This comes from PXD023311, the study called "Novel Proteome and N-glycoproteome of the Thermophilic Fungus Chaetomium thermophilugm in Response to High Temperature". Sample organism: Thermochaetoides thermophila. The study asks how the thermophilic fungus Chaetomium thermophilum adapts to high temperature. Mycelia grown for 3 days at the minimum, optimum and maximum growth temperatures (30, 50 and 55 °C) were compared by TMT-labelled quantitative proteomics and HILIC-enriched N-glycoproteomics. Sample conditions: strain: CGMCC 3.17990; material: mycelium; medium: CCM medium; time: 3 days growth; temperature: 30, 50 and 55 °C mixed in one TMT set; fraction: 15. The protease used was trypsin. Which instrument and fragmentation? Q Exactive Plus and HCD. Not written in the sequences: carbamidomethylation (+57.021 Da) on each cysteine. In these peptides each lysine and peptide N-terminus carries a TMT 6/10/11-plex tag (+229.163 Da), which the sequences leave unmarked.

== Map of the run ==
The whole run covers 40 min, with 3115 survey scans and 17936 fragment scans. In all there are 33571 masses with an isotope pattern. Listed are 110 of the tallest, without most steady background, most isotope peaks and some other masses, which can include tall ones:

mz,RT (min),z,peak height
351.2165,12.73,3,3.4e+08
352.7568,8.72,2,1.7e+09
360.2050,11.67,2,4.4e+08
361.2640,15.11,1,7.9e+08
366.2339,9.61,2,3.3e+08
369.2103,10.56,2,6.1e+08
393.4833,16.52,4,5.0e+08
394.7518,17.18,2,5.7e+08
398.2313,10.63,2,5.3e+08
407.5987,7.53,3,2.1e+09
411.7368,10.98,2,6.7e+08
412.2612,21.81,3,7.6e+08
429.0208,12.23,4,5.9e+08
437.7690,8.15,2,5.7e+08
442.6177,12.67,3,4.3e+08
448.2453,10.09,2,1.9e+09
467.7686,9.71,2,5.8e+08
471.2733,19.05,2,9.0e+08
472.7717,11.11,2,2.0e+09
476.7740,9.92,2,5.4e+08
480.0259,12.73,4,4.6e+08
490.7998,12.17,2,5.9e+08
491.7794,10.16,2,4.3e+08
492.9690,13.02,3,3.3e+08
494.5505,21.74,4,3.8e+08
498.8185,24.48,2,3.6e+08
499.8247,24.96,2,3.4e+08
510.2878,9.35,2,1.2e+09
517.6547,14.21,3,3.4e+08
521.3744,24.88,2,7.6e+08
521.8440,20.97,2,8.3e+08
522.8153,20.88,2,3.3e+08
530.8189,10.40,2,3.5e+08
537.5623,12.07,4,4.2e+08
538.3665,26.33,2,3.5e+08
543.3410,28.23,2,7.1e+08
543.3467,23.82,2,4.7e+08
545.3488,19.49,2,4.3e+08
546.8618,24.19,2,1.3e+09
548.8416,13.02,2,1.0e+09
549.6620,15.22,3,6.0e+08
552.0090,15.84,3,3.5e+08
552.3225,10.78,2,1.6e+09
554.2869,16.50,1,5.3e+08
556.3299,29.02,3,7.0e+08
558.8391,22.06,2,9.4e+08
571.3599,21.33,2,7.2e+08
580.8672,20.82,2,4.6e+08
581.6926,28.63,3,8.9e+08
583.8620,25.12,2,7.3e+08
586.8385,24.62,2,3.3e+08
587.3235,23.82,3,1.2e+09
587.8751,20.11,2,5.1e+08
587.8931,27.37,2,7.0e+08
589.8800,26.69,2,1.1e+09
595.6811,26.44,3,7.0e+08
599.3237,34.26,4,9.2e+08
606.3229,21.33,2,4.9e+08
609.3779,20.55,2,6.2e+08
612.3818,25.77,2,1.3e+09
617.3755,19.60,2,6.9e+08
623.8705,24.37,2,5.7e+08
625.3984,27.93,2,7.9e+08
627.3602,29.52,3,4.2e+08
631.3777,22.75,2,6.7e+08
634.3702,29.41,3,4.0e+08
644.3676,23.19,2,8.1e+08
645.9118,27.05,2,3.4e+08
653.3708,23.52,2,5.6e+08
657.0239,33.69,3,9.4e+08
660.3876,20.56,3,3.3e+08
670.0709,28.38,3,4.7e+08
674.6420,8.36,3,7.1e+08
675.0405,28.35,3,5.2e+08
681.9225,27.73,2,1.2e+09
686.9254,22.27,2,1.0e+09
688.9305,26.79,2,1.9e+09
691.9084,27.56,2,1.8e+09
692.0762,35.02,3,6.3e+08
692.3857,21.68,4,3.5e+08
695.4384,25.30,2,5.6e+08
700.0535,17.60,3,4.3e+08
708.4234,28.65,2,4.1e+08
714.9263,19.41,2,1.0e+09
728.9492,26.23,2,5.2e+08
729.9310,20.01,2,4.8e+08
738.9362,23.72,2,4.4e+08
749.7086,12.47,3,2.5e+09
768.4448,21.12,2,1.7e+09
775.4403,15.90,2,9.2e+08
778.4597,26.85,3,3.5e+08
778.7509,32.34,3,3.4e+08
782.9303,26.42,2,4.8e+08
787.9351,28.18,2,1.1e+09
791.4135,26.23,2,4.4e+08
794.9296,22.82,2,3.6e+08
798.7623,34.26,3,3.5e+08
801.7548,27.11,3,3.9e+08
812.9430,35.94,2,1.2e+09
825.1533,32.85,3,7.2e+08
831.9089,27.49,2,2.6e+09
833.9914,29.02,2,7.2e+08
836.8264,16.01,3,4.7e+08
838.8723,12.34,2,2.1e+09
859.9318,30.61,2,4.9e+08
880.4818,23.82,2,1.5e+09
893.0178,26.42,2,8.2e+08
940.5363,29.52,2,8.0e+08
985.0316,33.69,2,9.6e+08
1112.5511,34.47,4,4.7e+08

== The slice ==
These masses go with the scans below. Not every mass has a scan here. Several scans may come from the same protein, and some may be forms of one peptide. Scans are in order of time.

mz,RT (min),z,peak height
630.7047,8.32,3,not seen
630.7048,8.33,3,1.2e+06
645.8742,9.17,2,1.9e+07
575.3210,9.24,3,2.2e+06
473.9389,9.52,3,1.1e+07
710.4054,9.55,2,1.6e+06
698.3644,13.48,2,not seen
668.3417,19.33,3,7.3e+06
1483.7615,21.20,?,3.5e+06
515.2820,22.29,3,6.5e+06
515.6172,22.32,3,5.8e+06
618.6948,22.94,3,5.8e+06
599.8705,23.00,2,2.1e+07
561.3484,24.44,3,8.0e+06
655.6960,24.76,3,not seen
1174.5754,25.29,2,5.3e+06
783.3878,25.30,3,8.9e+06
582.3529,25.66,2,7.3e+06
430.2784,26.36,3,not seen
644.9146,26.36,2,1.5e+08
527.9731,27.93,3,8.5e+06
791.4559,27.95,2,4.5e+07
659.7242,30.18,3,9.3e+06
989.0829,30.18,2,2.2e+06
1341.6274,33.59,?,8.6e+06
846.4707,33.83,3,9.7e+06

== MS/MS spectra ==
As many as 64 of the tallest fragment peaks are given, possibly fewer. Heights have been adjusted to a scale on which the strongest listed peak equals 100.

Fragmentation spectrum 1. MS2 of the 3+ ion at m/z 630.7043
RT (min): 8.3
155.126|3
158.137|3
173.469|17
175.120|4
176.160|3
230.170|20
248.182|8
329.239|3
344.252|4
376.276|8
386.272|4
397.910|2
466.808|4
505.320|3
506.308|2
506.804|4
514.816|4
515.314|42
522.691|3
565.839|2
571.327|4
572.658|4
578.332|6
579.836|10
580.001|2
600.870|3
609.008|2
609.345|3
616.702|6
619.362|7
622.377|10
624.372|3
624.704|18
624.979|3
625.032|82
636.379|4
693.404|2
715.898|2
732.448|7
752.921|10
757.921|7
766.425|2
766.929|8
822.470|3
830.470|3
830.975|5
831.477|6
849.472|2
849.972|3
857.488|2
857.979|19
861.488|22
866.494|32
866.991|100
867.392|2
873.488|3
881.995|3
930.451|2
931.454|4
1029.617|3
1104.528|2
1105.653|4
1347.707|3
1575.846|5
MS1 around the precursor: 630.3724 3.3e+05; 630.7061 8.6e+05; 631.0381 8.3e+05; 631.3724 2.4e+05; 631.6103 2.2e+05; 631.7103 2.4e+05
First choice: RGNKDEINEK
Confidence: 99%
From: Alpha-keto ester reductase-like protein (CTHT_0006030, G0RYA8, Chaetomium thermophilum)
Fragment ions:
m/z 230.17: tag ion
m/z 376.28: y(1)
m/z 386.27: b(1)
m/z 505.32: y(2)
m/z 506.31: b(5)-H2O++
m/z 506.80: b(5)-NH3++
m/z 515.31: b(5)++
m/z 571.33: b(6)-NH3++
m/z 579.84: b(6)++
m/z 619.36: y(3)
m/z 624.70: precursor-H2O+++
m/z 625.03: precursor-NH3+++
m/z 636.38: b(7)++
m/z 693.40: b(8)++
m/z 715.90: y(8)-NH3++
m/z 732.45: y(4)
m/z 752.92: y(9)++
m/z 757.92: b(9)++
m/z 861.49: y(5)
m/z 1029.62: b(5)

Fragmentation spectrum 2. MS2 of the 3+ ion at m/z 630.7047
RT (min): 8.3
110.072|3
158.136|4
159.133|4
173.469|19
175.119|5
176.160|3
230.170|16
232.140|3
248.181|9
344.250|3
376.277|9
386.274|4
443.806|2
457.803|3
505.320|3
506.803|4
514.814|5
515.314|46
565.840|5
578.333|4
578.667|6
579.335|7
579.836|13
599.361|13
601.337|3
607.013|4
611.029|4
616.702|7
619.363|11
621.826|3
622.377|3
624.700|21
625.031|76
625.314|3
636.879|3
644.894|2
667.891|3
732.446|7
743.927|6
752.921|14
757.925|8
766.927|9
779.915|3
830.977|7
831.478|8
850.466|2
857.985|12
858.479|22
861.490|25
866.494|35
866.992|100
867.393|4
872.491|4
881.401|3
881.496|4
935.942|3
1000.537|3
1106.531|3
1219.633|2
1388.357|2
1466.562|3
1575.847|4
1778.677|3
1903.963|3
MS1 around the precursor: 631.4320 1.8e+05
Same precursor as scan 1 and at about the same time. Shared peaks include scan 1's b(6)++, b(9)++, y(1), y(2), y(3), y(4), y(5) and y(9)++.
First choice: RGNKDEINEK
Confidence: 99%
From: Alpha-keto ester reductase-like protein (CTHT_0006030, G0RYA8, Chaetomium thermophilum)
Fragment ions:
m/z 230.17: tag ion
m/z 376.28: y(1)
m/z 386.27: b(1)
m/z 457.80: b(4)++
m/z 505.32: y(2)
m/z 506.80: b(5)-NH3++
m/z 515.31: b(5)++
m/z 579.84: b(6)++
m/z 619.36: y(3)
m/z 624.70: precursor-H2O+++
m/z 625.03: precursor-NH3+++
m/z 732.45: y(4)
m/z 743.93: y(9)-H2O++
m/z 752.92: y(9)++
m/z 757.93: b(9)++
m/z 861.49: y(5)

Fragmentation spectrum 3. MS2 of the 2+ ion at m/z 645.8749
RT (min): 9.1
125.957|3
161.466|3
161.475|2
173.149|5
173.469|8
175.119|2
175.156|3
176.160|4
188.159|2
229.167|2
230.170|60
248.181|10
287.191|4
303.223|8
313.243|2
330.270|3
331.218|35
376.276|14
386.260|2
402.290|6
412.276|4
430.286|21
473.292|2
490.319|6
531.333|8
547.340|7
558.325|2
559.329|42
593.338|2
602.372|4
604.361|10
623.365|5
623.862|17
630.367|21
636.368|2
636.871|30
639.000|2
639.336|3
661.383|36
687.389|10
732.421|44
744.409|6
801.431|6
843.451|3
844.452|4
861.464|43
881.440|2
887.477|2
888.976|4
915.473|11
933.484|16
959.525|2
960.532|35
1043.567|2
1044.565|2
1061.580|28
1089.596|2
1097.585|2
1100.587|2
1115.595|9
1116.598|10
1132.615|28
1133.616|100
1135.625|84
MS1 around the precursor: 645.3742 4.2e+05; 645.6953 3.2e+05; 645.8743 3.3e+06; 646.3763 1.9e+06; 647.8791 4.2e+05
First choice: LSENQGGK
Confidence: 20%
Runners-up: LSEQNGGK 5%; another sequence or form 75%
The order of two neighbouring residues is in doubt.
From: Uncharacterized protein (CTHT_0048510, G0SB12, Chaetomium thermophilum), if the peptide is right
Fragment ions (best match):
m/z 230.17: tag ion
m/z 376.28: y(1)
m/z 402.29: a(2)
m/z 412.28: b(2)-H2O
m/z 430.29: b(2)
m/z 473.29: y(3)-NH3
m/z 490.32: y(3)
m/z 531.33: a(3)
m/z 559.33: b(3)
m/z 636.87: precursor-H2O++
m/z 732.42: y(5)
m/z 801.43: b(5)
m/z 843.45: y(6)-H2O
m/z 861.46: y(6)
m/z 887.48: a(7)
m/z 915.47: b(7)

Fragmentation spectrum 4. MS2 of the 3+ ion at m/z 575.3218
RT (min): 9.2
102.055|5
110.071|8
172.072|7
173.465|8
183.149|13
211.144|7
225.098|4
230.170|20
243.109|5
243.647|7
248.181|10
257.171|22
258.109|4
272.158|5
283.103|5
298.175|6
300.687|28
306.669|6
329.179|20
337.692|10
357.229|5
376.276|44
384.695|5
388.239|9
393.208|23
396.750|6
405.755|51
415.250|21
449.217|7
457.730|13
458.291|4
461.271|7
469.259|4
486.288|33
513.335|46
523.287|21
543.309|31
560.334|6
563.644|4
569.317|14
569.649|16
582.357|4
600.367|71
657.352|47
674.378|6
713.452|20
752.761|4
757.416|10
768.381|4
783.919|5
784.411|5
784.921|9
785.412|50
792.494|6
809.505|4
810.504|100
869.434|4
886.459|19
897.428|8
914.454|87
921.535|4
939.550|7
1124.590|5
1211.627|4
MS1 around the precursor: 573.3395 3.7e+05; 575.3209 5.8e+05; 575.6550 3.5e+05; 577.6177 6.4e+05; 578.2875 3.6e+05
First choice: GQAGNQEPLSHK
Confidence: 99%
From: DUF1237 domain-containing protein (CTHT_0034030, G0S635, Chaetomium thermophilum)
Fragment ions:
m/z 102.06: imm. E
m/z 110.07: imm. H
m/z 172.07: int GN
m/z 183.15: int PL-CO
m/z 211.14: int PL
m/z 225.10: int SH
m/z 230.17: tag ion
m/z 243.11: int NQ
m/z 257.17: y(2)++
m/z 258.11: int QE
m/z 298.18: int PLS
m/z 300.69: y(3)++
m/z 357.23: y(4)++
m/z 376.28: y(1)
m/z 396.75: y(5)-H2O++
m/z 405.76: y(5)++
m/z 415.25: b(2)
m/z 458.29: a(3)
m/z 461.27: y(6)-H2O++
m/z 469.26: b(3)-NH3
m/z 486.29: b(3)
m/z 513.34: y(2)
m/z 543.31: b(4)
m/z 569.32: precursor-H2O+++
m/z 569.65: precursor-NH3+++
m/z 582.36: y(3)-H2O
m/z 600.37: y(3)
m/z 657.35: b(5)
m/z 713.45: y(4)
m/z 757.42: a(6)
m/z 768.38: b(6)-NH3
m/z 785.41: b(6)
m/z 792.49: y(5)-H2O
m/z 810.50: y(5)
m/z 886.46: a(7)
m/z 897.43: b(7)-NH3
m/z 914.45: b(7)
m/z 921.54: y(6)-H2O
m/z 939.55: y(6)
m/z 1124.59: b(9)
m/z 1211.63: b(10)

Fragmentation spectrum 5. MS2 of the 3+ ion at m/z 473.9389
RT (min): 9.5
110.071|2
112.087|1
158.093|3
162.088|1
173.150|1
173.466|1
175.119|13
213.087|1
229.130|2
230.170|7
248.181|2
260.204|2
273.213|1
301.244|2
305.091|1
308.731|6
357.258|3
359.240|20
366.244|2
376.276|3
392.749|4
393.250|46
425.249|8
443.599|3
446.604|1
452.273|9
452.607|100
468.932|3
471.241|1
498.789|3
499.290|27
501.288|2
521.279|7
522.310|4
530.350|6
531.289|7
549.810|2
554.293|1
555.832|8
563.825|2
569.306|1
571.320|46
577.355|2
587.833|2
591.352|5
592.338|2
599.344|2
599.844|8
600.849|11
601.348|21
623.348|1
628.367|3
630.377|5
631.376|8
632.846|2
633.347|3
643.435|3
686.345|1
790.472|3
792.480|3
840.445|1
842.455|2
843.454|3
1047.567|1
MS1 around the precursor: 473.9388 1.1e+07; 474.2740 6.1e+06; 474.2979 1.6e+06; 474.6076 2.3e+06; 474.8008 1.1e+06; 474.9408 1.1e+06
First choice: M[Oxidation]KDPDLAR
Confidence: 99%
From: DUF1237 domain-containing protein (CTHT_0034030, G0S635, Chaetomium thermophilum)
Fragment ions:
m/z 112.09: imm. R-NH3
m/z 158.09: y(1)-NH3
m/z 175.12: y(1)
m/z 229.13: y(2)-NH3
m/z 230.17: tag ion
m/z 359.24: y(3)
m/z 425.25: b(3)++
m/z 452.61: precursor-CH4SO+++
m/z 522.31: y(7)++
m/z 531.29: b(5)++
m/z 554.29: y(5)-NH3
m/z 571.32: y(5)
m/z 587.83: b(6)++
m/z 623.35: b(7)++
m/z 686.35: y(6)

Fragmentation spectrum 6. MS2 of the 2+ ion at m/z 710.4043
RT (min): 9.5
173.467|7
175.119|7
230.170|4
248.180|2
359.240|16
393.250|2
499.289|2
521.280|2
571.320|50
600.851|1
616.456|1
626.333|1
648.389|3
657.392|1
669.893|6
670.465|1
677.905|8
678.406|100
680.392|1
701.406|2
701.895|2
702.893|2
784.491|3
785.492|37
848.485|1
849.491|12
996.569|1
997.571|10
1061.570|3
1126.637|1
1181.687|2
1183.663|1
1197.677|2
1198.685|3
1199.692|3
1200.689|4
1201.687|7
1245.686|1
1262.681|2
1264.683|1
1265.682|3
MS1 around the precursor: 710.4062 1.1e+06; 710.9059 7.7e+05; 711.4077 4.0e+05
The same neutral mass as scan 5, in a different charge state and at about the same time. Recurring here: scan 5's y(1), y(3) and y(5).
First choice: M[Oxidation]KDPDLAR
Confidence: 90%
From: DUF1237 domain-containing protein (CTHT_0034030, G0S635, Chaetomium thermophilum)
Fragment ions:
m/z 175.12: y(1)
m/z 230.17: tag ion
m/z 359.24: y(3)
m/z 571.32: y(5)
m/z 670.47: b(2)-CH4SO
m/z 678.41: precursor-CH4SO++
m/z 701.41: precursor-H2O++
m/z 701.90: precursor-NH3++
m/z 785.49: b(3)-CH4SO
m/z 849.49: b(3)
m/z 997.57: b(5)-CH4SO
m/z 1061.57: b(5)
m/z 1181.69: b(7)-CH4SO
m/z 1245.69: b(7)

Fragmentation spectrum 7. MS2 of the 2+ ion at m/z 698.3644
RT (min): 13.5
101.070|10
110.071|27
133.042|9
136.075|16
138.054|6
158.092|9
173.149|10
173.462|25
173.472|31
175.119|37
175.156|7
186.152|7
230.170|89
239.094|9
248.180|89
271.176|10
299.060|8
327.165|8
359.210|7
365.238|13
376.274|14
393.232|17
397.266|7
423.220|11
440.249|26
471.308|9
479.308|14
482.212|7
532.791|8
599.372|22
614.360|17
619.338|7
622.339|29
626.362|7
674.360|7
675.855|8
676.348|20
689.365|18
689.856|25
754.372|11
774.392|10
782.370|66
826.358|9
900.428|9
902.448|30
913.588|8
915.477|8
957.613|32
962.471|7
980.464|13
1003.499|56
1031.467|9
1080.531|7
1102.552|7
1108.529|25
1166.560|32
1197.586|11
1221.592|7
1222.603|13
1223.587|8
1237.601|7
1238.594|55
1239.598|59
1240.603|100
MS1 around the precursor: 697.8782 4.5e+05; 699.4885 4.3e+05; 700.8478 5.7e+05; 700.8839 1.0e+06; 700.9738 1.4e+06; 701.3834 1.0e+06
First choice: YTGACPTQIR
Confidence: 99%
From: WD repeat-containing protein (CTHT_0053240, G0SDW5, Chaetomium thermophilum)
Fragment ions:
m/z 101.07: imm. Q
m/z 133.04: imm. C(cam)
m/z 136.08: imm. Y
m/z 158.09: y(1)-NH3
m/z 175.12: y(1)
m/z 230.17: tag ion
m/z 271.18: y(2)-NH3
m/z 327.17: int PTQ
m/z 365.24: a(1)
m/z 393.23: b(1)
m/z 423.22: y(7)++
m/z 440.25: int PTQI
m/z 614.36: y(5)
m/z 622.34: b(4)
m/z 689.37: precursor-H2O++
m/z 689.86: precursor-NH3++
m/z 754.37: a(5)
m/z 774.39: y(6)
m/z 782.37: b(5)
m/z 902.45: y(8)
m/z 980.46: b(7)
m/z 1003.50: y(9)
m/z 1080.53: a(8)
m/z 1108.53: b(8)

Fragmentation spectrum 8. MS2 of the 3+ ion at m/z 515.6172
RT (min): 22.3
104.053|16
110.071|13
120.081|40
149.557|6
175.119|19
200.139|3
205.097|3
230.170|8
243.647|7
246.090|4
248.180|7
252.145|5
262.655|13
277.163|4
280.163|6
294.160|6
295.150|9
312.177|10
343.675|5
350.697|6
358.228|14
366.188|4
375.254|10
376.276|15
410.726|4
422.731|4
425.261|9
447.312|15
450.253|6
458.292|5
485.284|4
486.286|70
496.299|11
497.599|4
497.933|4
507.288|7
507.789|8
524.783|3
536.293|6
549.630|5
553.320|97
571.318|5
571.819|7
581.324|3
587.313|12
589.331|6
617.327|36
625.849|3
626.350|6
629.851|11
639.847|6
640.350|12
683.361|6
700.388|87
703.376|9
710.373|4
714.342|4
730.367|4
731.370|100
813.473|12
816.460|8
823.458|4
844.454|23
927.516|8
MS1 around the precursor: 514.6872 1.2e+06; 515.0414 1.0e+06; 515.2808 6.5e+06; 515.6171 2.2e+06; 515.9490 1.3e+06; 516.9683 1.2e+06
First choice: QQMNIFGAIHR selected as M+1
Confidence: 99%
From: Alpha-1,4 glucan phosphorylase (CTHT_0039120, G0S3W5, Chaetomium thermophilum)
Fragment ions:
m/z 104.05: imm. M
m/z 110.07: imm. H
m/z 120.08: imm. F
m/z 175.12: y(1)
m/z 205.10: int FG
m/z 230.17: tag ion
m/z 246.09: int MN
m/z 277.16: y(5)++
m/z 295.15: y(2)-NH3
m/z 312.18: y(2)
m/z 350.70: y(6)++
m/z 358.23: b(1)
m/z 425.26: y(3)
m/z 458.29: a(2)
m/z 486.29: b(2)
m/z 496.30: y(4)
m/z 536.29: y(5)-NH3
m/z 553.32: y(5)
m/z 589.33: a(3)
m/z 617.33: b(3)
m/z 683.36: y(6)-NH3
m/z 700.39: y(6)
m/z 703.38: a(4)
m/z 714.34: b(4)-NH3
m/z 731.37: b(4)
m/z 813.47: y(7)
m/z 816.46: a(5)
m/z 844.45: b(5)
m/z 927.52: y(8)

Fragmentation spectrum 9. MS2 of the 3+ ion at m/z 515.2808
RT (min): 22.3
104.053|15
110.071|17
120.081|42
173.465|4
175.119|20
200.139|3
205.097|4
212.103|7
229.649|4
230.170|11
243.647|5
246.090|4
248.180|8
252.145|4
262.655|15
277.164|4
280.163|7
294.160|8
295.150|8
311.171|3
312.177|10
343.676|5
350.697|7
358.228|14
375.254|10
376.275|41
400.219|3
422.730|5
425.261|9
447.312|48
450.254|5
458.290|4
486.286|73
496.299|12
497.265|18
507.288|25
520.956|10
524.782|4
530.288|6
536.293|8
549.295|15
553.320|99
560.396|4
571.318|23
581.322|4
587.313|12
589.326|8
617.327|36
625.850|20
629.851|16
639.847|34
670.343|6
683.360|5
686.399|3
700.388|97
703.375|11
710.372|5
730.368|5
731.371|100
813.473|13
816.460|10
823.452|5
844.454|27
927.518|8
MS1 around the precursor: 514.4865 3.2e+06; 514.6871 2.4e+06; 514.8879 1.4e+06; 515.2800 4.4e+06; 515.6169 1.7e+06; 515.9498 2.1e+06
First choice: QQMNIFGAIHR
Confidence: 99%
From: Alpha-1,4 glucan phosphorylase (CTHT_0039120, G0S3W5, Chaetomium thermophilum)
Fragment ions:
m/z 104.05: imm. M
m/z 110.07: imm. H
m/z 120.08: imm. F
m/z 175.12: y(1)
m/z 205.10: int FG
m/z 230.17: tag ion
m/z 246.09: int MN
m/z 277.16: y(5)++
m/z 295.15: y(2)-NH3
m/z 312.18: y(2)
m/z 350.70: y(6)++
m/z 358.23: b(1)
m/z 425.26: y(3)
m/z 458.29: a(2)
m/z 486.29: b(2)
m/z 496.30: y(4)
m/z 536.29: y(5)-NH3
m/z 553.32: y(5)
m/z 617.33: b(3)
m/z 683.36: y(6)-NH3
m/z 700.39: y(6)
m/z 703.38: a(4)
m/z 731.37: b(4)
m/z 813.47: y(7)
m/z 816.46: a(5)
m/z 844.45: b(5)
m/z 927.52: y(8)

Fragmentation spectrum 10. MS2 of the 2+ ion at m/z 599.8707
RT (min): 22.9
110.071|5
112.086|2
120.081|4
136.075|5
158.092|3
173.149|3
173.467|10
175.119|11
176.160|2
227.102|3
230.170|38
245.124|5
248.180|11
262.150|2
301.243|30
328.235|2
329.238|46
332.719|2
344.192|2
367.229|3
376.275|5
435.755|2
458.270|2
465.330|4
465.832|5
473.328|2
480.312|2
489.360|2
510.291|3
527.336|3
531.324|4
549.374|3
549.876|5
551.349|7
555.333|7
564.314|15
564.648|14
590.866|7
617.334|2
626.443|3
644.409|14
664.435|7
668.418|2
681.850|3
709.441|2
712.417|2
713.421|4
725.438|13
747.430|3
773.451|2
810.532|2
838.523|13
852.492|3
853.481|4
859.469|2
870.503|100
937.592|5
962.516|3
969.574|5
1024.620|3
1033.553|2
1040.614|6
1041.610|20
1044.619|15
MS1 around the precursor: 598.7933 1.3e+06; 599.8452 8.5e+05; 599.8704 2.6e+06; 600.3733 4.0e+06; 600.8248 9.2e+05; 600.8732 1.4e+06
First choice: VPELGIVSR
Confidence: 99%
From: Enoyl reductase (ER) domain-containing protein (CTHT_0031730, G0S4U7, Chaetomium thermophilum)
Fragment ions:
m/z 112.09: imm. R-NH3
m/z 158.09: y(1)-NH3
m/z 175.12: y(1)
m/z 227.10: int PE
m/z 230.17: tag ion
m/z 245.12: y(2)-NH3
m/z 262.15: y(2)
m/z 301.24: a(1)
m/z 329.24: b(1)
m/z 344.19: y(3)-NH3
m/z 435.76: y(8)++
m/z 510.29: int PELGI
m/z 527.34: a(3)
m/z 531.32: y(5)
m/z 555.33: b(3)
m/z 590.87: precursor-H2O++
m/z 644.41: y(6)
m/z 668.42: b(4)
m/z 725.44: b(5)
m/z 773.45: y(7)
m/z 810.53: a(6)
m/z 838.52: b(6)
m/z 852.49: y(8)-H2O
m/z 853.48: y(8)-NH3
m/z 870.50: y(8)
m/z 937.59: b(7)
m/z 1024.62: b(8)

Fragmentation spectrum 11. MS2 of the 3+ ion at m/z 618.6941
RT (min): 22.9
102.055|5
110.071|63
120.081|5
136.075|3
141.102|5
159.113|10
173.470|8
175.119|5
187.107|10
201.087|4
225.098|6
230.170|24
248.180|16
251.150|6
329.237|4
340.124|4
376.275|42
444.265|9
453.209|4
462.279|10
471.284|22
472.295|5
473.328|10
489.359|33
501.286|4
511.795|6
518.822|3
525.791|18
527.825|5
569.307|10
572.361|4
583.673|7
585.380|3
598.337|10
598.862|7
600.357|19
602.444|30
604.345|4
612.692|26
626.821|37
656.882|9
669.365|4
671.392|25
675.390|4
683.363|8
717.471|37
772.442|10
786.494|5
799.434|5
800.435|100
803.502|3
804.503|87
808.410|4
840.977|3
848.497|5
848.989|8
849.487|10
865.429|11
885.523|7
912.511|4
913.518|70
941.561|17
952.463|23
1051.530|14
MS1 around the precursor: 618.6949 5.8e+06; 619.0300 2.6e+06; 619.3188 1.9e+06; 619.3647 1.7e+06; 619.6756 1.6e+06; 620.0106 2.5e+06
First choice: VN[Deamidated]GVAELHSDLIK
Confidence: 99%
From: Alpha-1,4 glucan phosphorylase (CTHT_0039120, G0S3W5, Chaetomium thermophilum)
Fragment ions:
m/z 102.06: imm. E
m/z 110.07: imm. H
m/z 201.09: int AE
m/z 225.10: int HS
m/z 230.17: tag ion
m/z 251.15: int LH
m/z 329.24: b(1)
m/z 340.12: int HSD
m/z 376.28: y(1)
m/z 444.27: b(2)
m/z 453.21: int LHSD
m/z 462.28: y(6)-H2O++
m/z 471.28: y(6)++
m/z 489.36: y(2)
m/z 501.29: b(3)
m/z 518.82: y(7)-H2O++
m/z 525.79: b(8)++
m/z 527.83: y(7)++
m/z 569.31: b(9)++
m/z 572.36: a(4)
m/z 600.36: b(4)
m/z 602.44: y(3)
m/z 612.69: precursor-H2O+++
m/z 626.82: b(10)++
m/z 671.39: b(5)
m/z 683.36: b(11)++
m/z 717.47: y(4)
m/z 772.44: a(6)
m/z 786.49: y(5)-H2O
m/z 800.44: b(6)
m/z 804.50: y(5)
m/z 885.52: a(7)
m/z 913.52: b(7)
m/z 941.56: y(6)

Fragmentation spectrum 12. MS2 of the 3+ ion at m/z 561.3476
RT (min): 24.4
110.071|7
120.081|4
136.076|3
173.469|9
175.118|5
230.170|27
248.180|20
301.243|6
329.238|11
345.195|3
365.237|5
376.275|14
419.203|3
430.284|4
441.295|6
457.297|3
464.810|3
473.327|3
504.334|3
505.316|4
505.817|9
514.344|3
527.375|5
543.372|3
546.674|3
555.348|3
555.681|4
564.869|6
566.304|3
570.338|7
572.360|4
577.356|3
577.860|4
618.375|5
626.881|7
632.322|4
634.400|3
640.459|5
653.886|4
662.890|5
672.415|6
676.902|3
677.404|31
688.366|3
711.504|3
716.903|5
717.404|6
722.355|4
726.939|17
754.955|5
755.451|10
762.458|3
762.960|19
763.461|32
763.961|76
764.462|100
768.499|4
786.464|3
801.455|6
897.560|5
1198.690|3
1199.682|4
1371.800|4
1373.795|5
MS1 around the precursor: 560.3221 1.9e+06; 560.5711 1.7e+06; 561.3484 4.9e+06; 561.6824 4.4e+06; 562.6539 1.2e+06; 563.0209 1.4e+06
First choice: no reliable match

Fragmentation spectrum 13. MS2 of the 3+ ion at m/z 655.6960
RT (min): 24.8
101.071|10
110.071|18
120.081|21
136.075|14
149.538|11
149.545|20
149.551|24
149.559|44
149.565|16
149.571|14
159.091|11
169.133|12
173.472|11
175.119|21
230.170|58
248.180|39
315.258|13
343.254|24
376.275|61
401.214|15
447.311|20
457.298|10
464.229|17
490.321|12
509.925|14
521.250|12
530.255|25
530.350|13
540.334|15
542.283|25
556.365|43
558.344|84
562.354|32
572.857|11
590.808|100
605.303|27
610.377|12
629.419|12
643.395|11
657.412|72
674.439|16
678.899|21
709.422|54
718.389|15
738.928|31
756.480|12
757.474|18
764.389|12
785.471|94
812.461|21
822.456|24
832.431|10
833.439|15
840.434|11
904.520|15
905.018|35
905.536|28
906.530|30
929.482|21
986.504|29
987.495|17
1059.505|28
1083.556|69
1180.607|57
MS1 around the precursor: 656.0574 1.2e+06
First choice: INTVQPPGPNLGFPER
Confidence: 99%
From: EngB-type G domain-containing protein (CTHT_0043600, G0S8V9, Chaetomium thermophilum)
Fragment ions:
m/z 101.07: imm. Q
m/z 120.08: imm. F
m/z 175.12: y(1)
m/z 230.17: tag ion
m/z 315.26: a(1)
m/z 343.25: b(1)
m/z 401.21: y(3)
m/z 457.30: b(2)
m/z 530.35: a(3)
m/z 540.33: b(3)-H2O
m/z 542.28: y(10)++
m/z 558.34: b(3)
m/z 590.81: y(11)++
m/z 605.30: y(5)
m/z 629.42: a(4)
m/z 657.41: b(4)
m/z 718.39: y(6)
m/z 757.47: a(5)
m/z 785.47: b(5)
m/z 832.43: y(7)
m/z 929.48: y(8)
m/z 986.50: y(9)
m/z 1083.56: y(10)
m/z 1180.61: y(11)

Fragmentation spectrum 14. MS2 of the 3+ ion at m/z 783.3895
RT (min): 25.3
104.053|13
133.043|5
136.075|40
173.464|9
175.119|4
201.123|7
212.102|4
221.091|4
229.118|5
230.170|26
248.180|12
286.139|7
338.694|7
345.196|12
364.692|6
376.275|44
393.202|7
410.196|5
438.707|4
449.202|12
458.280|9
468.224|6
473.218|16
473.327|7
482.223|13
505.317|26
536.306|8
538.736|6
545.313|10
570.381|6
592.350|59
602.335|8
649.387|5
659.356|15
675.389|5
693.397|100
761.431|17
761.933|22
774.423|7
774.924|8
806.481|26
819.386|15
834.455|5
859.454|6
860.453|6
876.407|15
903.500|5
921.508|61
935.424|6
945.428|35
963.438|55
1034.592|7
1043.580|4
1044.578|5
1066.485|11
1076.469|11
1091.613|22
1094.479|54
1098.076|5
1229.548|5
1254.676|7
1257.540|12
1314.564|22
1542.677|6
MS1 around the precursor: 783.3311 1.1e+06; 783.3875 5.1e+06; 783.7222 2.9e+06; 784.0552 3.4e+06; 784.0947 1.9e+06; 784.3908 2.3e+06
First choice: DISGGCGSMYGIDITSEK
Confidence: 99%
From: Bola-like protein (CTHT_0039840, G0S8P2, Chaetomium thermophilum)
Fragment ions:
m/z 104.05: imm. M
m/z 133.04: imm. C(cam)
m/z 136.08: imm. Y
m/z 201.12: int IS
m/z 221.09: int YG
m/z 229.12: int ID
m/z 230.17: tag ion
m/z 286.14: int GID
m/z 345.20: b(1)
m/z 376.28: y(1)
m/z 449.20: int YGID
m/z 458.28: b(2)
m/z 505.32: y(2)
m/z 545.31: b(3)
m/z 592.35: y(3)
m/z 602.34: b(4)
m/z 659.36: b(5)
m/z 675.39: y(4)-H2O
m/z 693.40: y(4)
m/z 806.48: y(5)
m/z 819.39: b(6)
m/z 876.41: b(7)
m/z 903.50: y(6)-H2O
m/z 921.51: y(6)
m/z 945.43: b(8)-H2O
m/z 963.44: b(8)
m/z 1034.59: y(7)
m/z 1066.49: a(9)
m/z 1076.47: b(9)-H2O
m/z 1091.61: y(8)
m/z 1094.48: b(9)
m/z 1229.55: a(10)
m/z 1254.68: y(9)
m/z 1257.54: b(10)
m/z 1314.56: b(11)
m/z 1542.68: b(13)

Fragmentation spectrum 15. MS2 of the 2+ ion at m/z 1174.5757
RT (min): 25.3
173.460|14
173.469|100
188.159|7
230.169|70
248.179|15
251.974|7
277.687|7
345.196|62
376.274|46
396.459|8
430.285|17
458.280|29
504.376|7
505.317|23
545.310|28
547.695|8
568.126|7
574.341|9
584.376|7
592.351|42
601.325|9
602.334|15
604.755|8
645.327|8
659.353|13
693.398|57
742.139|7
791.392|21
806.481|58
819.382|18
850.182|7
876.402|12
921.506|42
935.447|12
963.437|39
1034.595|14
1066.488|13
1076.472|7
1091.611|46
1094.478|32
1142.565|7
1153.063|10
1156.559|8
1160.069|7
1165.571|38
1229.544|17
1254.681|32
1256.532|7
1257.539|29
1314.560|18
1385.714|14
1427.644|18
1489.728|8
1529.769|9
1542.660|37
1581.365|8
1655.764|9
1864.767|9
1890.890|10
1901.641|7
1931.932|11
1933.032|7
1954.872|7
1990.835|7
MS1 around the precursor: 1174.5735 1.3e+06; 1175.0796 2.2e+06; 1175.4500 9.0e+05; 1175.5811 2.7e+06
The same neutral mass as scan 14, in a different charge state and at about the same time. Recurring here: that scan's y(2), y(3), y(4), y(5), y(6), y(7), y(8) and y(9).
First choice: DISGGCGSMYGIDITSEK
Confidence: 99%
From: Bola-like protein (CTHT_0039840, G0S8P2, Chaetomium thermophilum)
Fragment ions:
m/z 230.17: tag ion
m/z 345.20: b(1)
m/z 376.27: y(1)
m/z 430.29: a(2)
m/z 458.28: b(2)
m/z 505.32: y(2)
m/z 545.31: b(3)
m/z 574.34: y(3)-H2O
m/z 592.35: y(3)
m/z 602.33: b(4)
m/z 659.35: b(5)
m/z 693.40: y(4)
m/z 791.39: a(6)
m/z 806.48: y(5)
m/z 819.38: b(6)
m/z 876.40: b(7)
m/z 921.51: y(6)
m/z 935.45: a(8)
m/z 963.44: b(8)
m/z 1034.60: y(7)
m/z 1066.49: a(9)
m/z 1076.47: b(9)-H2O
m/z 1091.61: y(8)
m/z 1094.48: b(9)
m/z 1165.57: precursor-H2O++
m/z 1229.54: a(10)
m/z 1254.68: y(9)
m/z 1257.54: b(10)
m/z 1314.56: b(11)
m/z 1385.71: y(10)
m/z 1427.64: b(12)
m/z 1529.77: y(12)
m/z 1542.66: b(13)
m/z 1655.76: b(14)
m/z 1890.89: y(16)
m/z 1954.87: b(17)-H2O

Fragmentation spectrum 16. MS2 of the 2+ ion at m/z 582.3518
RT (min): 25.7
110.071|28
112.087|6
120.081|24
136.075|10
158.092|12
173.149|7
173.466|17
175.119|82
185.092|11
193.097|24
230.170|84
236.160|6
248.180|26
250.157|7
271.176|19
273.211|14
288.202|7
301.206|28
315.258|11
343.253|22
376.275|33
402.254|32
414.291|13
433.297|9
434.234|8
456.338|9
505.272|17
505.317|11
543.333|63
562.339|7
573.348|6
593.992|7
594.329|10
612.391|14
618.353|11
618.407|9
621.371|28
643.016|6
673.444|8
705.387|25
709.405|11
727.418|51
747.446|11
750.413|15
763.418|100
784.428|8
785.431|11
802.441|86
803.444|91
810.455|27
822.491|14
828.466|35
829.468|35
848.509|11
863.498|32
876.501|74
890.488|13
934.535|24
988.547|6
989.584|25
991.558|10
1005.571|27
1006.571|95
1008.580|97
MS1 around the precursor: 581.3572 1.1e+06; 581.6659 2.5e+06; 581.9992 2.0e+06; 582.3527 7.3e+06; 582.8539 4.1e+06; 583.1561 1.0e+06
First choice: AIGIEYLR
Confidence: 25%
Runners-up: another sequence or form 75%
From: Choline dehydrogenase-like protein (CTHT_0007780, G0RYT0, Chaetomium thermophilum), if the peptide is right
Fragment ions:
m/z 112.09: imm. R-NH3
m/z 136.08: imm. Y
m/z 158.09: y(1)-NH3
m/z 175.12: y(1)
m/z 230.17: tag ion
m/z 271.18: y(2)-NH3
m/z 273.21: a(1)
m/z 288.20: y(2)
m/z 301.21: b(1)
m/z 414.29: b(2)
m/z 434.23: y(3)-NH3
m/z 573.35: precursor-H2O++
m/z 750.41: y(6)
m/z 848.51: a(6)
m/z 863.50: y(7)
m/z 876.50: b(6)
m/z 989.58: b(7)
Apparently also in the isolation window: ATPLDTIPSIASTAR/3 at m/z 581.67, with b(2) 402.25, y(5) 505.27, b(4) 612.39, y(6) 618.35, y(7) 705.39, b(5) 727.42, y(8) 802.44, b(6) 828.47

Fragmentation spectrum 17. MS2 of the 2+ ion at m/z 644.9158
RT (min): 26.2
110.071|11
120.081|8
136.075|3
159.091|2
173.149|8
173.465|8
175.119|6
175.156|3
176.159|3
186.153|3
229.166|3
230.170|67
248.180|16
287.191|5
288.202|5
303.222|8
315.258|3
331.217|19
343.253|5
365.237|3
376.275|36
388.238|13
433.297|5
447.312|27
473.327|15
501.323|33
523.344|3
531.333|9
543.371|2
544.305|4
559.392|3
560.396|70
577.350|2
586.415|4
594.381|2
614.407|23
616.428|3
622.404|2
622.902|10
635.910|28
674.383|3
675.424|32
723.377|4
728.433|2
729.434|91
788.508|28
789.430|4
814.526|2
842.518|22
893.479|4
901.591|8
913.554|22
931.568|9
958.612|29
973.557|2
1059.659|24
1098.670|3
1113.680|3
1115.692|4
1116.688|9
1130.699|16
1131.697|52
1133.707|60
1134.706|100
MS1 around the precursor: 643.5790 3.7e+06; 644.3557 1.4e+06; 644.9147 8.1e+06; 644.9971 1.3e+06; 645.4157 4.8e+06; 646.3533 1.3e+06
First choice: TGLLDLAK
Confidence: 99%
From: Putative bifunctional purine biosynthesis protein (CTHT_0057880, G0SCN7, Chaetomium thermophilum)
Fragment ions:
m/z 230.17: tag ion
m/z 303.22: a(1)
m/z 331.22: b(1)
m/z 376.28: y(1)
m/z 388.24: b(2)
m/z 447.31: y(2)
m/z 473.33: a(3)
m/z 501.32: b(3)
m/z 543.37: y(3)-NH3
m/z 560.40: y(3)
m/z 586.42: a(4)
m/z 614.41: b(4)
m/z 635.91: precursor-H2O++
m/z 675.42: y(4)
m/z 729.43: b(5)
m/z 788.51: y(5)
m/z 814.53: a(6)
m/z 842.52: b(6)
m/z 901.59: y(6)
m/z 913.55: b(7)
m/z 958.61: y(7)

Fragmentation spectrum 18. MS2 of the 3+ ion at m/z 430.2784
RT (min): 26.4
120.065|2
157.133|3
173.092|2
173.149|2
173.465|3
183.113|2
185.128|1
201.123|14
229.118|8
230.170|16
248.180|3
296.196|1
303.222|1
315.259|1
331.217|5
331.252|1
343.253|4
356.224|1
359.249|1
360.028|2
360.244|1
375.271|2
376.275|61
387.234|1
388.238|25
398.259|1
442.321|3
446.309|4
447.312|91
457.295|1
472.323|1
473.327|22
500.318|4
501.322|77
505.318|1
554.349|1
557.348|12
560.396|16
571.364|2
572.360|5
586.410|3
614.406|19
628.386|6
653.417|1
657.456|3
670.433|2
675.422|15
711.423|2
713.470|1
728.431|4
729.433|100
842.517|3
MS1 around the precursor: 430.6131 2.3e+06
Same neutral mass as scan 17, at another charge and at about the same time. Recurring here: scan 17's b(3), b(4), b(5), b(6), y(1), y(2), y(3) and y(4).
First choice: TGLLDLAK
Confidence: 99%
From: Putative bifunctional purine biosynthesis protein (CTHT_0057880, G0SCN7, Chaetomium thermophilum)
Fragment ions:
m/z 157.13: int LA-CO
m/z 185.13: int LA
m/z 201.12: int LD-CO
m/z 229.12: int LD
m/z 230.17: tag ion
m/z 303.22: a(1)
m/z 331.22: b(1)
m/z 359.25: y(1)-NH3
m/z 360.24: a(2)
m/z 376.28: y(1)
m/z 388.24: b(2)
m/z 447.31: y(2)
m/z 473.33: a(3)
m/z 501.32: b(3)
m/z 560.40: y(3)
m/z 586.41: a(4)
m/z 614.41: b(4)
m/z 675.42: y(4)
m/z 711.42: b(5)-H2O
m/z 729.43: b(5)
m/z 842.52: b(6)

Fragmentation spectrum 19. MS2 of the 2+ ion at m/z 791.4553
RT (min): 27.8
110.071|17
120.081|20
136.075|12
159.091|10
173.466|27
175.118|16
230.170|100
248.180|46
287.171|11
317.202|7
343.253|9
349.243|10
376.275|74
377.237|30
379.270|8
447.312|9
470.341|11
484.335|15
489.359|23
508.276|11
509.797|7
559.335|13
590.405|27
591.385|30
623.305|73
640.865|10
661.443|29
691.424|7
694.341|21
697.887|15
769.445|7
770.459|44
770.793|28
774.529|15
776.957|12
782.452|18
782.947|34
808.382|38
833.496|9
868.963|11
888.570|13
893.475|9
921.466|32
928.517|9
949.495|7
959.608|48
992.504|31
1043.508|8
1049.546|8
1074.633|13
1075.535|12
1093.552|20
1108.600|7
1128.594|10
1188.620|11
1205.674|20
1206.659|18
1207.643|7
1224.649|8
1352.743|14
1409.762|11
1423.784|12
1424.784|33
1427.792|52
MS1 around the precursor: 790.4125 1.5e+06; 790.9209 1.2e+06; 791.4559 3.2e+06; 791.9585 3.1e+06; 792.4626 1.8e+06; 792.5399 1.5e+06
First choice: FMDANLATIK
Confidence: 99%
From: Mitochondrial import inner membrane translocase subunit (CTHT_0023640, G0S506, Chaetomium thermophilum)
Fragment ions:
m/z 120.08: imm. F
m/z 230.17: tag ion
m/z 349.24: a(1)
m/z 376.28: y(1)
m/z 377.24: b(1)
m/z 489.36: y(2)
m/z 508.28: b(2)
m/z 590.41: y(3)
m/z 623.31: b(3)
m/z 661.44: y(4)
m/z 694.34: b(4)
m/z 774.53: y(5)
m/z 782.45: precursor-H2O++
m/z 782.95: precursor-NH3++
m/z 808.38: b(5)
m/z 888.57: y(6)
m/z 893.48: a(6)
m/z 921.47: b(6)
m/z 959.61: y(7)
m/z 992.50: b(7)
m/z 1074.63: y(8)
m/z 1075.54: b(8)-H2O
m/z 1093.55: b(8)
m/z 1188.62: b(9)-H2O
m/z 1205.67: y(9)

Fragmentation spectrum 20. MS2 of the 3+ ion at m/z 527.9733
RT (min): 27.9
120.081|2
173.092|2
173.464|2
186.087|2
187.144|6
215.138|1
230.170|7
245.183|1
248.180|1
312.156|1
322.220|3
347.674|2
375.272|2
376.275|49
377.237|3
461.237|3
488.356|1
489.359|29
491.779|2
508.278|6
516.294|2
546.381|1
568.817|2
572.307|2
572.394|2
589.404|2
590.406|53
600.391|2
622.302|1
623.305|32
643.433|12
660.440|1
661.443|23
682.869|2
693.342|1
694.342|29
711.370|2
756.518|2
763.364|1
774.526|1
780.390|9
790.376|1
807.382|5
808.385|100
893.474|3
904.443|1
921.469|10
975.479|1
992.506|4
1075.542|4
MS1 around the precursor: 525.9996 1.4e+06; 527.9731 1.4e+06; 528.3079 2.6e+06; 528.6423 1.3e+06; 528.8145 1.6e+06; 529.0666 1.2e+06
Same neutral mass as scan 19, in a different charge state and at about the same time. Shared peaks include scan 19's b(5), b(6), b(7), y(1), y(2), y(3), y(4) and y(5).
First choice: FMDANLATIK
Confidence: 99%
From: Mitochondrial import inner membrane translocase subunit (CTHT_0023640, G0S506, Chaetomium thermophilum)
Fragment ions:
m/z 120.08: imm. F
m/z 173.09: int AT
m/z 186.09: int AN
m/z 187.14: int TI-CO
m/z 215.14: int TI
m/z 230.17: tag ion
m/z 245.18: y(2)++
m/z 322.22: y(4)-H2O++
m/z 376.28: y(1)
m/z 377.24: b(1)
m/z 489.36: y(2)
m/z 508.28: b(2)
m/z 572.39: y(3)-H2O
m/z 590.41: y(3)
m/z 623.31: b(3)
m/z 643.43: y(4)-H2O
m/z 661.44: y(4)
m/z 694.34: b(4)
m/z 756.52: y(5)-H2O
m/z 774.53: y(5)
m/z 780.39: a(5)
m/z 790.38: b(5)-H2O
m/z 808.39: b(5)
m/z 893.47: a(6)
m/z 904.44: b(6)-NH3
m/z 921.47: b(6)
m/z 975.48: b(7)-NH3
m/z 992.51: b(7)
m/z 1075.54: b(8)-H2O

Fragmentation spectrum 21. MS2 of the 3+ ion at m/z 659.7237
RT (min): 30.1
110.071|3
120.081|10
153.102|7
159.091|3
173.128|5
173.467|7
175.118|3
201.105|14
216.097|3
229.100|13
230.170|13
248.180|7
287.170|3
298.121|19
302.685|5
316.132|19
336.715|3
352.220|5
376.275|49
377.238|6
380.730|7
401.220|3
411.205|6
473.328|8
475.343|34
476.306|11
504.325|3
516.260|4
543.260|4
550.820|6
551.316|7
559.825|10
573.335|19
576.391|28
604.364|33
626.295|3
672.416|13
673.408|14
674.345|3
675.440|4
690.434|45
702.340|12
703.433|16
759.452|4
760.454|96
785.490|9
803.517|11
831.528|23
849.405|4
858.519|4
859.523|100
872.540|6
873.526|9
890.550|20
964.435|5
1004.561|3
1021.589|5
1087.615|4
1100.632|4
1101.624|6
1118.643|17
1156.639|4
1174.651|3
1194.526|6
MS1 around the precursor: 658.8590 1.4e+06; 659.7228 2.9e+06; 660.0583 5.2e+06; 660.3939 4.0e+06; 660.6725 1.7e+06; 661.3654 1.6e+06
First choice: FVQVGVPMSLNTVK
Confidence: 99%
From: Enoyl reductase (ER) domain-containing protein (CTHT_0031730, G0S4U7, Chaetomium thermophilum)
Fragment ions:
m/z 120.08: imm. F
m/z 201.11: int PM-CO
m/z 216.10: int NT
m/z 229.10: int PM
m/z 230.17: tag ion
m/z 298.12: int PMS-H2O
m/z 316.13: int PMS
m/z 336.72: y(4)-H2O++
m/z 376.28: y(1)
m/z 377.24: b(1)
m/z 475.34: y(2)
m/z 476.31: b(2)
m/z 543.26: int PMSLN
m/z 550.82: y(8)-H2O++
m/z 551.32: y(8)-NH3++
m/z 559.83: y(8)++
m/z 576.39: y(3)
m/z 604.36: b(3)
m/z 673.41: y(4)-NH3
m/z 675.44: a(4)
m/z 690.43: y(4)
m/z 703.43: b(4)
m/z 760.45: b(5)
m/z 803.52: y(5)
m/z 831.53: a(6)
m/z 859.52: b(6)
m/z 872.54: y(6)-H2O
m/z 873.53: y(6)-NH3
m/z 890.55: y(6)
m/z 1004.56: y(7)-NH3
m/z 1021.59: y(7)
m/z 1087.62: b(8)
m/z 1100.63: y(8)-H2O
m/z 1101.62: y(8)-NH3
m/z 1118.64: y(8)
m/z 1156.64: b(9)-H2O
m/z 1174.65: b(9)

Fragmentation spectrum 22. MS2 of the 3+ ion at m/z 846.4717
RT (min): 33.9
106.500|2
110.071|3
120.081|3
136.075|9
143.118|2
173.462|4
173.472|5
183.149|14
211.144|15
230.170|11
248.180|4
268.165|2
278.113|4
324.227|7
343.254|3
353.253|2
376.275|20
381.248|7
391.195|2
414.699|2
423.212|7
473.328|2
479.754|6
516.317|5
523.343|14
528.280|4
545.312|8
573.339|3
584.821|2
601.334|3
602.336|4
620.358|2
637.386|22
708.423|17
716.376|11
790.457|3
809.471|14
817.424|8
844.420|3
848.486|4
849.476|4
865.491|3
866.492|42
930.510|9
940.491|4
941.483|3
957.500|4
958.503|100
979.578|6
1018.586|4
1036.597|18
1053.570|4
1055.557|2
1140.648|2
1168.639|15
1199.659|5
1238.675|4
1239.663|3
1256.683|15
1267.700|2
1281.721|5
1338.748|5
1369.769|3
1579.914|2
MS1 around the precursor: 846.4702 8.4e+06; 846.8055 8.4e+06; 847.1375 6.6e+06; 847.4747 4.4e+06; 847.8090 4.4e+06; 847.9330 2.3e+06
First choice: LSDGNEIPLLGYGLGTANFK
Confidence: 99%
From: Alpha-keto ester reductase-like protein (CTHT_0006030, G0RYA8, Chaetomium thermophilum)
Fragment ions:
m/z 120.08: imm. F
m/z 136.08: imm. Y
m/z 183.15: int IP-CO
m/z 211.14: int IP
m/z 230.17: tag ion
m/z 278.11: int GYG
m/z 324.23: int IPL
m/z 343.25: b(1)
m/z 376.28: y(1)
m/z 381.25: int PLLG
m/z 391.20: int LGYG
m/z 523.34: y(2)
m/z 545.31: b(3)
m/z 601.33: int PLLGYG
m/z 602.34: b(4)
m/z 620.36: y(3)-NH3
m/z 637.39: y(3)
m/z 708.42: y(4)
m/z 716.38: b(5)
m/z 790.46: y(13)++
m/z 809.47: y(5)
m/z 848.49: y(6)-H2O
m/z 866.49: y(6)
m/z 930.51: a(7)
m/z 940.49: b(7)-H2O
m/z 941.48: b(7)-NH3
m/z 958.50: b(7)
m/z 979.58: y(7)
m/z 1018.59: y(8)-H2O
m/z 1036.60: y(8)
m/z 1055.56: b(8)
m/z 1140.65: a(9)
m/z 1168.64: b(9)
m/z 1199.66: y(9)
m/z 1238.68: y(10)-H2O
m/z 1239.66: y(10)-NH3
m/z 1256.68: y(10)
m/z 1281.72: b(10)
m/z 1338.75: b(11)
m/z 1369.77: y(11)
m/z 1579.91: y(13)

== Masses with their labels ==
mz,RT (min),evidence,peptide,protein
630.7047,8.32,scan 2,RGNKDEINEK,Alpha-keto ester reductase-like protein (G0RYA8)
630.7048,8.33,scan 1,RGNKDEINEK,Alpha-keto ester reductase-like protein (G0RYA8)
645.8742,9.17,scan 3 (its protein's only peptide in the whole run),LSENQGGK (only a guess),"Uncharacterized protein (G0SB12), if the peptide is right (rests on one peptide)"
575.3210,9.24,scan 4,GQAGNQEPLSHK,DUF1237 domain-containing protein (G0S635)
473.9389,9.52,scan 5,M[Oxidation]KDPDLAR,DUF1237 domain-containing protein (G0S635)
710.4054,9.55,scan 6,M[Oxidation]KDPDLAR,DUF1237 domain-containing protein (G0S635)
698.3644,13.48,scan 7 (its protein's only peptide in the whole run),YTGACPTQIR,WD repeat-containing protein (G0SDW5) (rests on one peptide)
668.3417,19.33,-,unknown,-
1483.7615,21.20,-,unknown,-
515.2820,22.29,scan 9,QQMNIFGAIHR,"Alpha-1,4 glucan phosphorylase (G0S3W5)"
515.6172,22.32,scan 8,QQMNIFGAIHR selected as M+1,"Alpha-1,4 glucan phosphorylase (G0S3W5)"
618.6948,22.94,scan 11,VN[Deamidated]GVAELHSDLIK,"Alpha-1,4 glucan phosphorylase (G0S3W5)"
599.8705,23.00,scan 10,VPELGIVSR,Enoyl reductase (ER) domain-containing protein (G0S4U7)
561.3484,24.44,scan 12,unknown,-
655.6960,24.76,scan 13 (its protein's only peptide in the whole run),INTVQPPGPNLGFPER,EngB-type G domain-containing protein (G0S8V9) (rests on one peptide)
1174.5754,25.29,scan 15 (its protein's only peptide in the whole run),DISGGCGSMYGIDITSEK,Bola-like protein (G0S8P2) (rests on one peptide)
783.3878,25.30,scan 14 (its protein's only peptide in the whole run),DISGGCGSMYGIDITSEK,Bola-like protein (G0S8P2) (rests on one peptide)
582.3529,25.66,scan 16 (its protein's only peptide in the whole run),AIGIEYLR (only a guess),"Choline dehydrogenase-like protein (G0RYT0), if the peptide is right (rests on one peptide)"
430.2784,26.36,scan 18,TGLLDLAK,Putative bifunctional purine biosynthesis protein (G0SCN7)
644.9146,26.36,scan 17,TGLLDLAK,Putative bifunctional purine biosynthesis protein (G0SCN7)
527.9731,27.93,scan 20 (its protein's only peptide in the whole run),FMDANLATIK,Mitochondrial import inner membrane translocase subunit (G0S506) (rests on one peptide)
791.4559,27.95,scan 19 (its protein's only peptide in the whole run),FMDANLATIK,Mitochondrial import inner membrane translocase subunit (G0S506) (rests on one peptide)
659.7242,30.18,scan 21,FVQVGVPMSLNTVK,Enoyl reductase (ER) domain-containing protein (G0S4U7)
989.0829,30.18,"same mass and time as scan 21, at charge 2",FVQVGVPMSLNTVK,Enoyl reductase (ER) domain-containing protein (G0S4U7)
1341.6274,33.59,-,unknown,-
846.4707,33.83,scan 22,LSDGNEIPLLGYGLGTANFK,Alpha-keto ester reductase-like protein (G0RYA8)

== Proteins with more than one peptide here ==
- Scans 1, 2 and 22: 2 peptides of Alpha-keto ester reductase-like protein (CTHT_0006030, G0RYA8, Chaetomium thermophilum). These scans cover residues 14-43 of its 304 residues.
- Scans 4, 5 and 6: 2 peptides of DUF1237 domain-containing protein (CTHT_0034030, G0S635, Chaetomium thermophilum). These scans cover residues 26-37 and 92-99 of its 555 residues.
- Scans 8, 9 and 11: 2 peptides of Alpha-1,4 glucan phosphorylase (CTHT_0039120, G0S3W5, Chaetomium thermophilum). These scans cover residues 500-512 and 626-636 of its 885 residues.
- Scans 10 and 21: 2 peptides of Enoyl reductase (ER) domain-containing protein (CTHT_0031730, G0S4U7, Chaetomium thermophilum). These scans cover residues 55-63 and 245-258 of its 357 residues.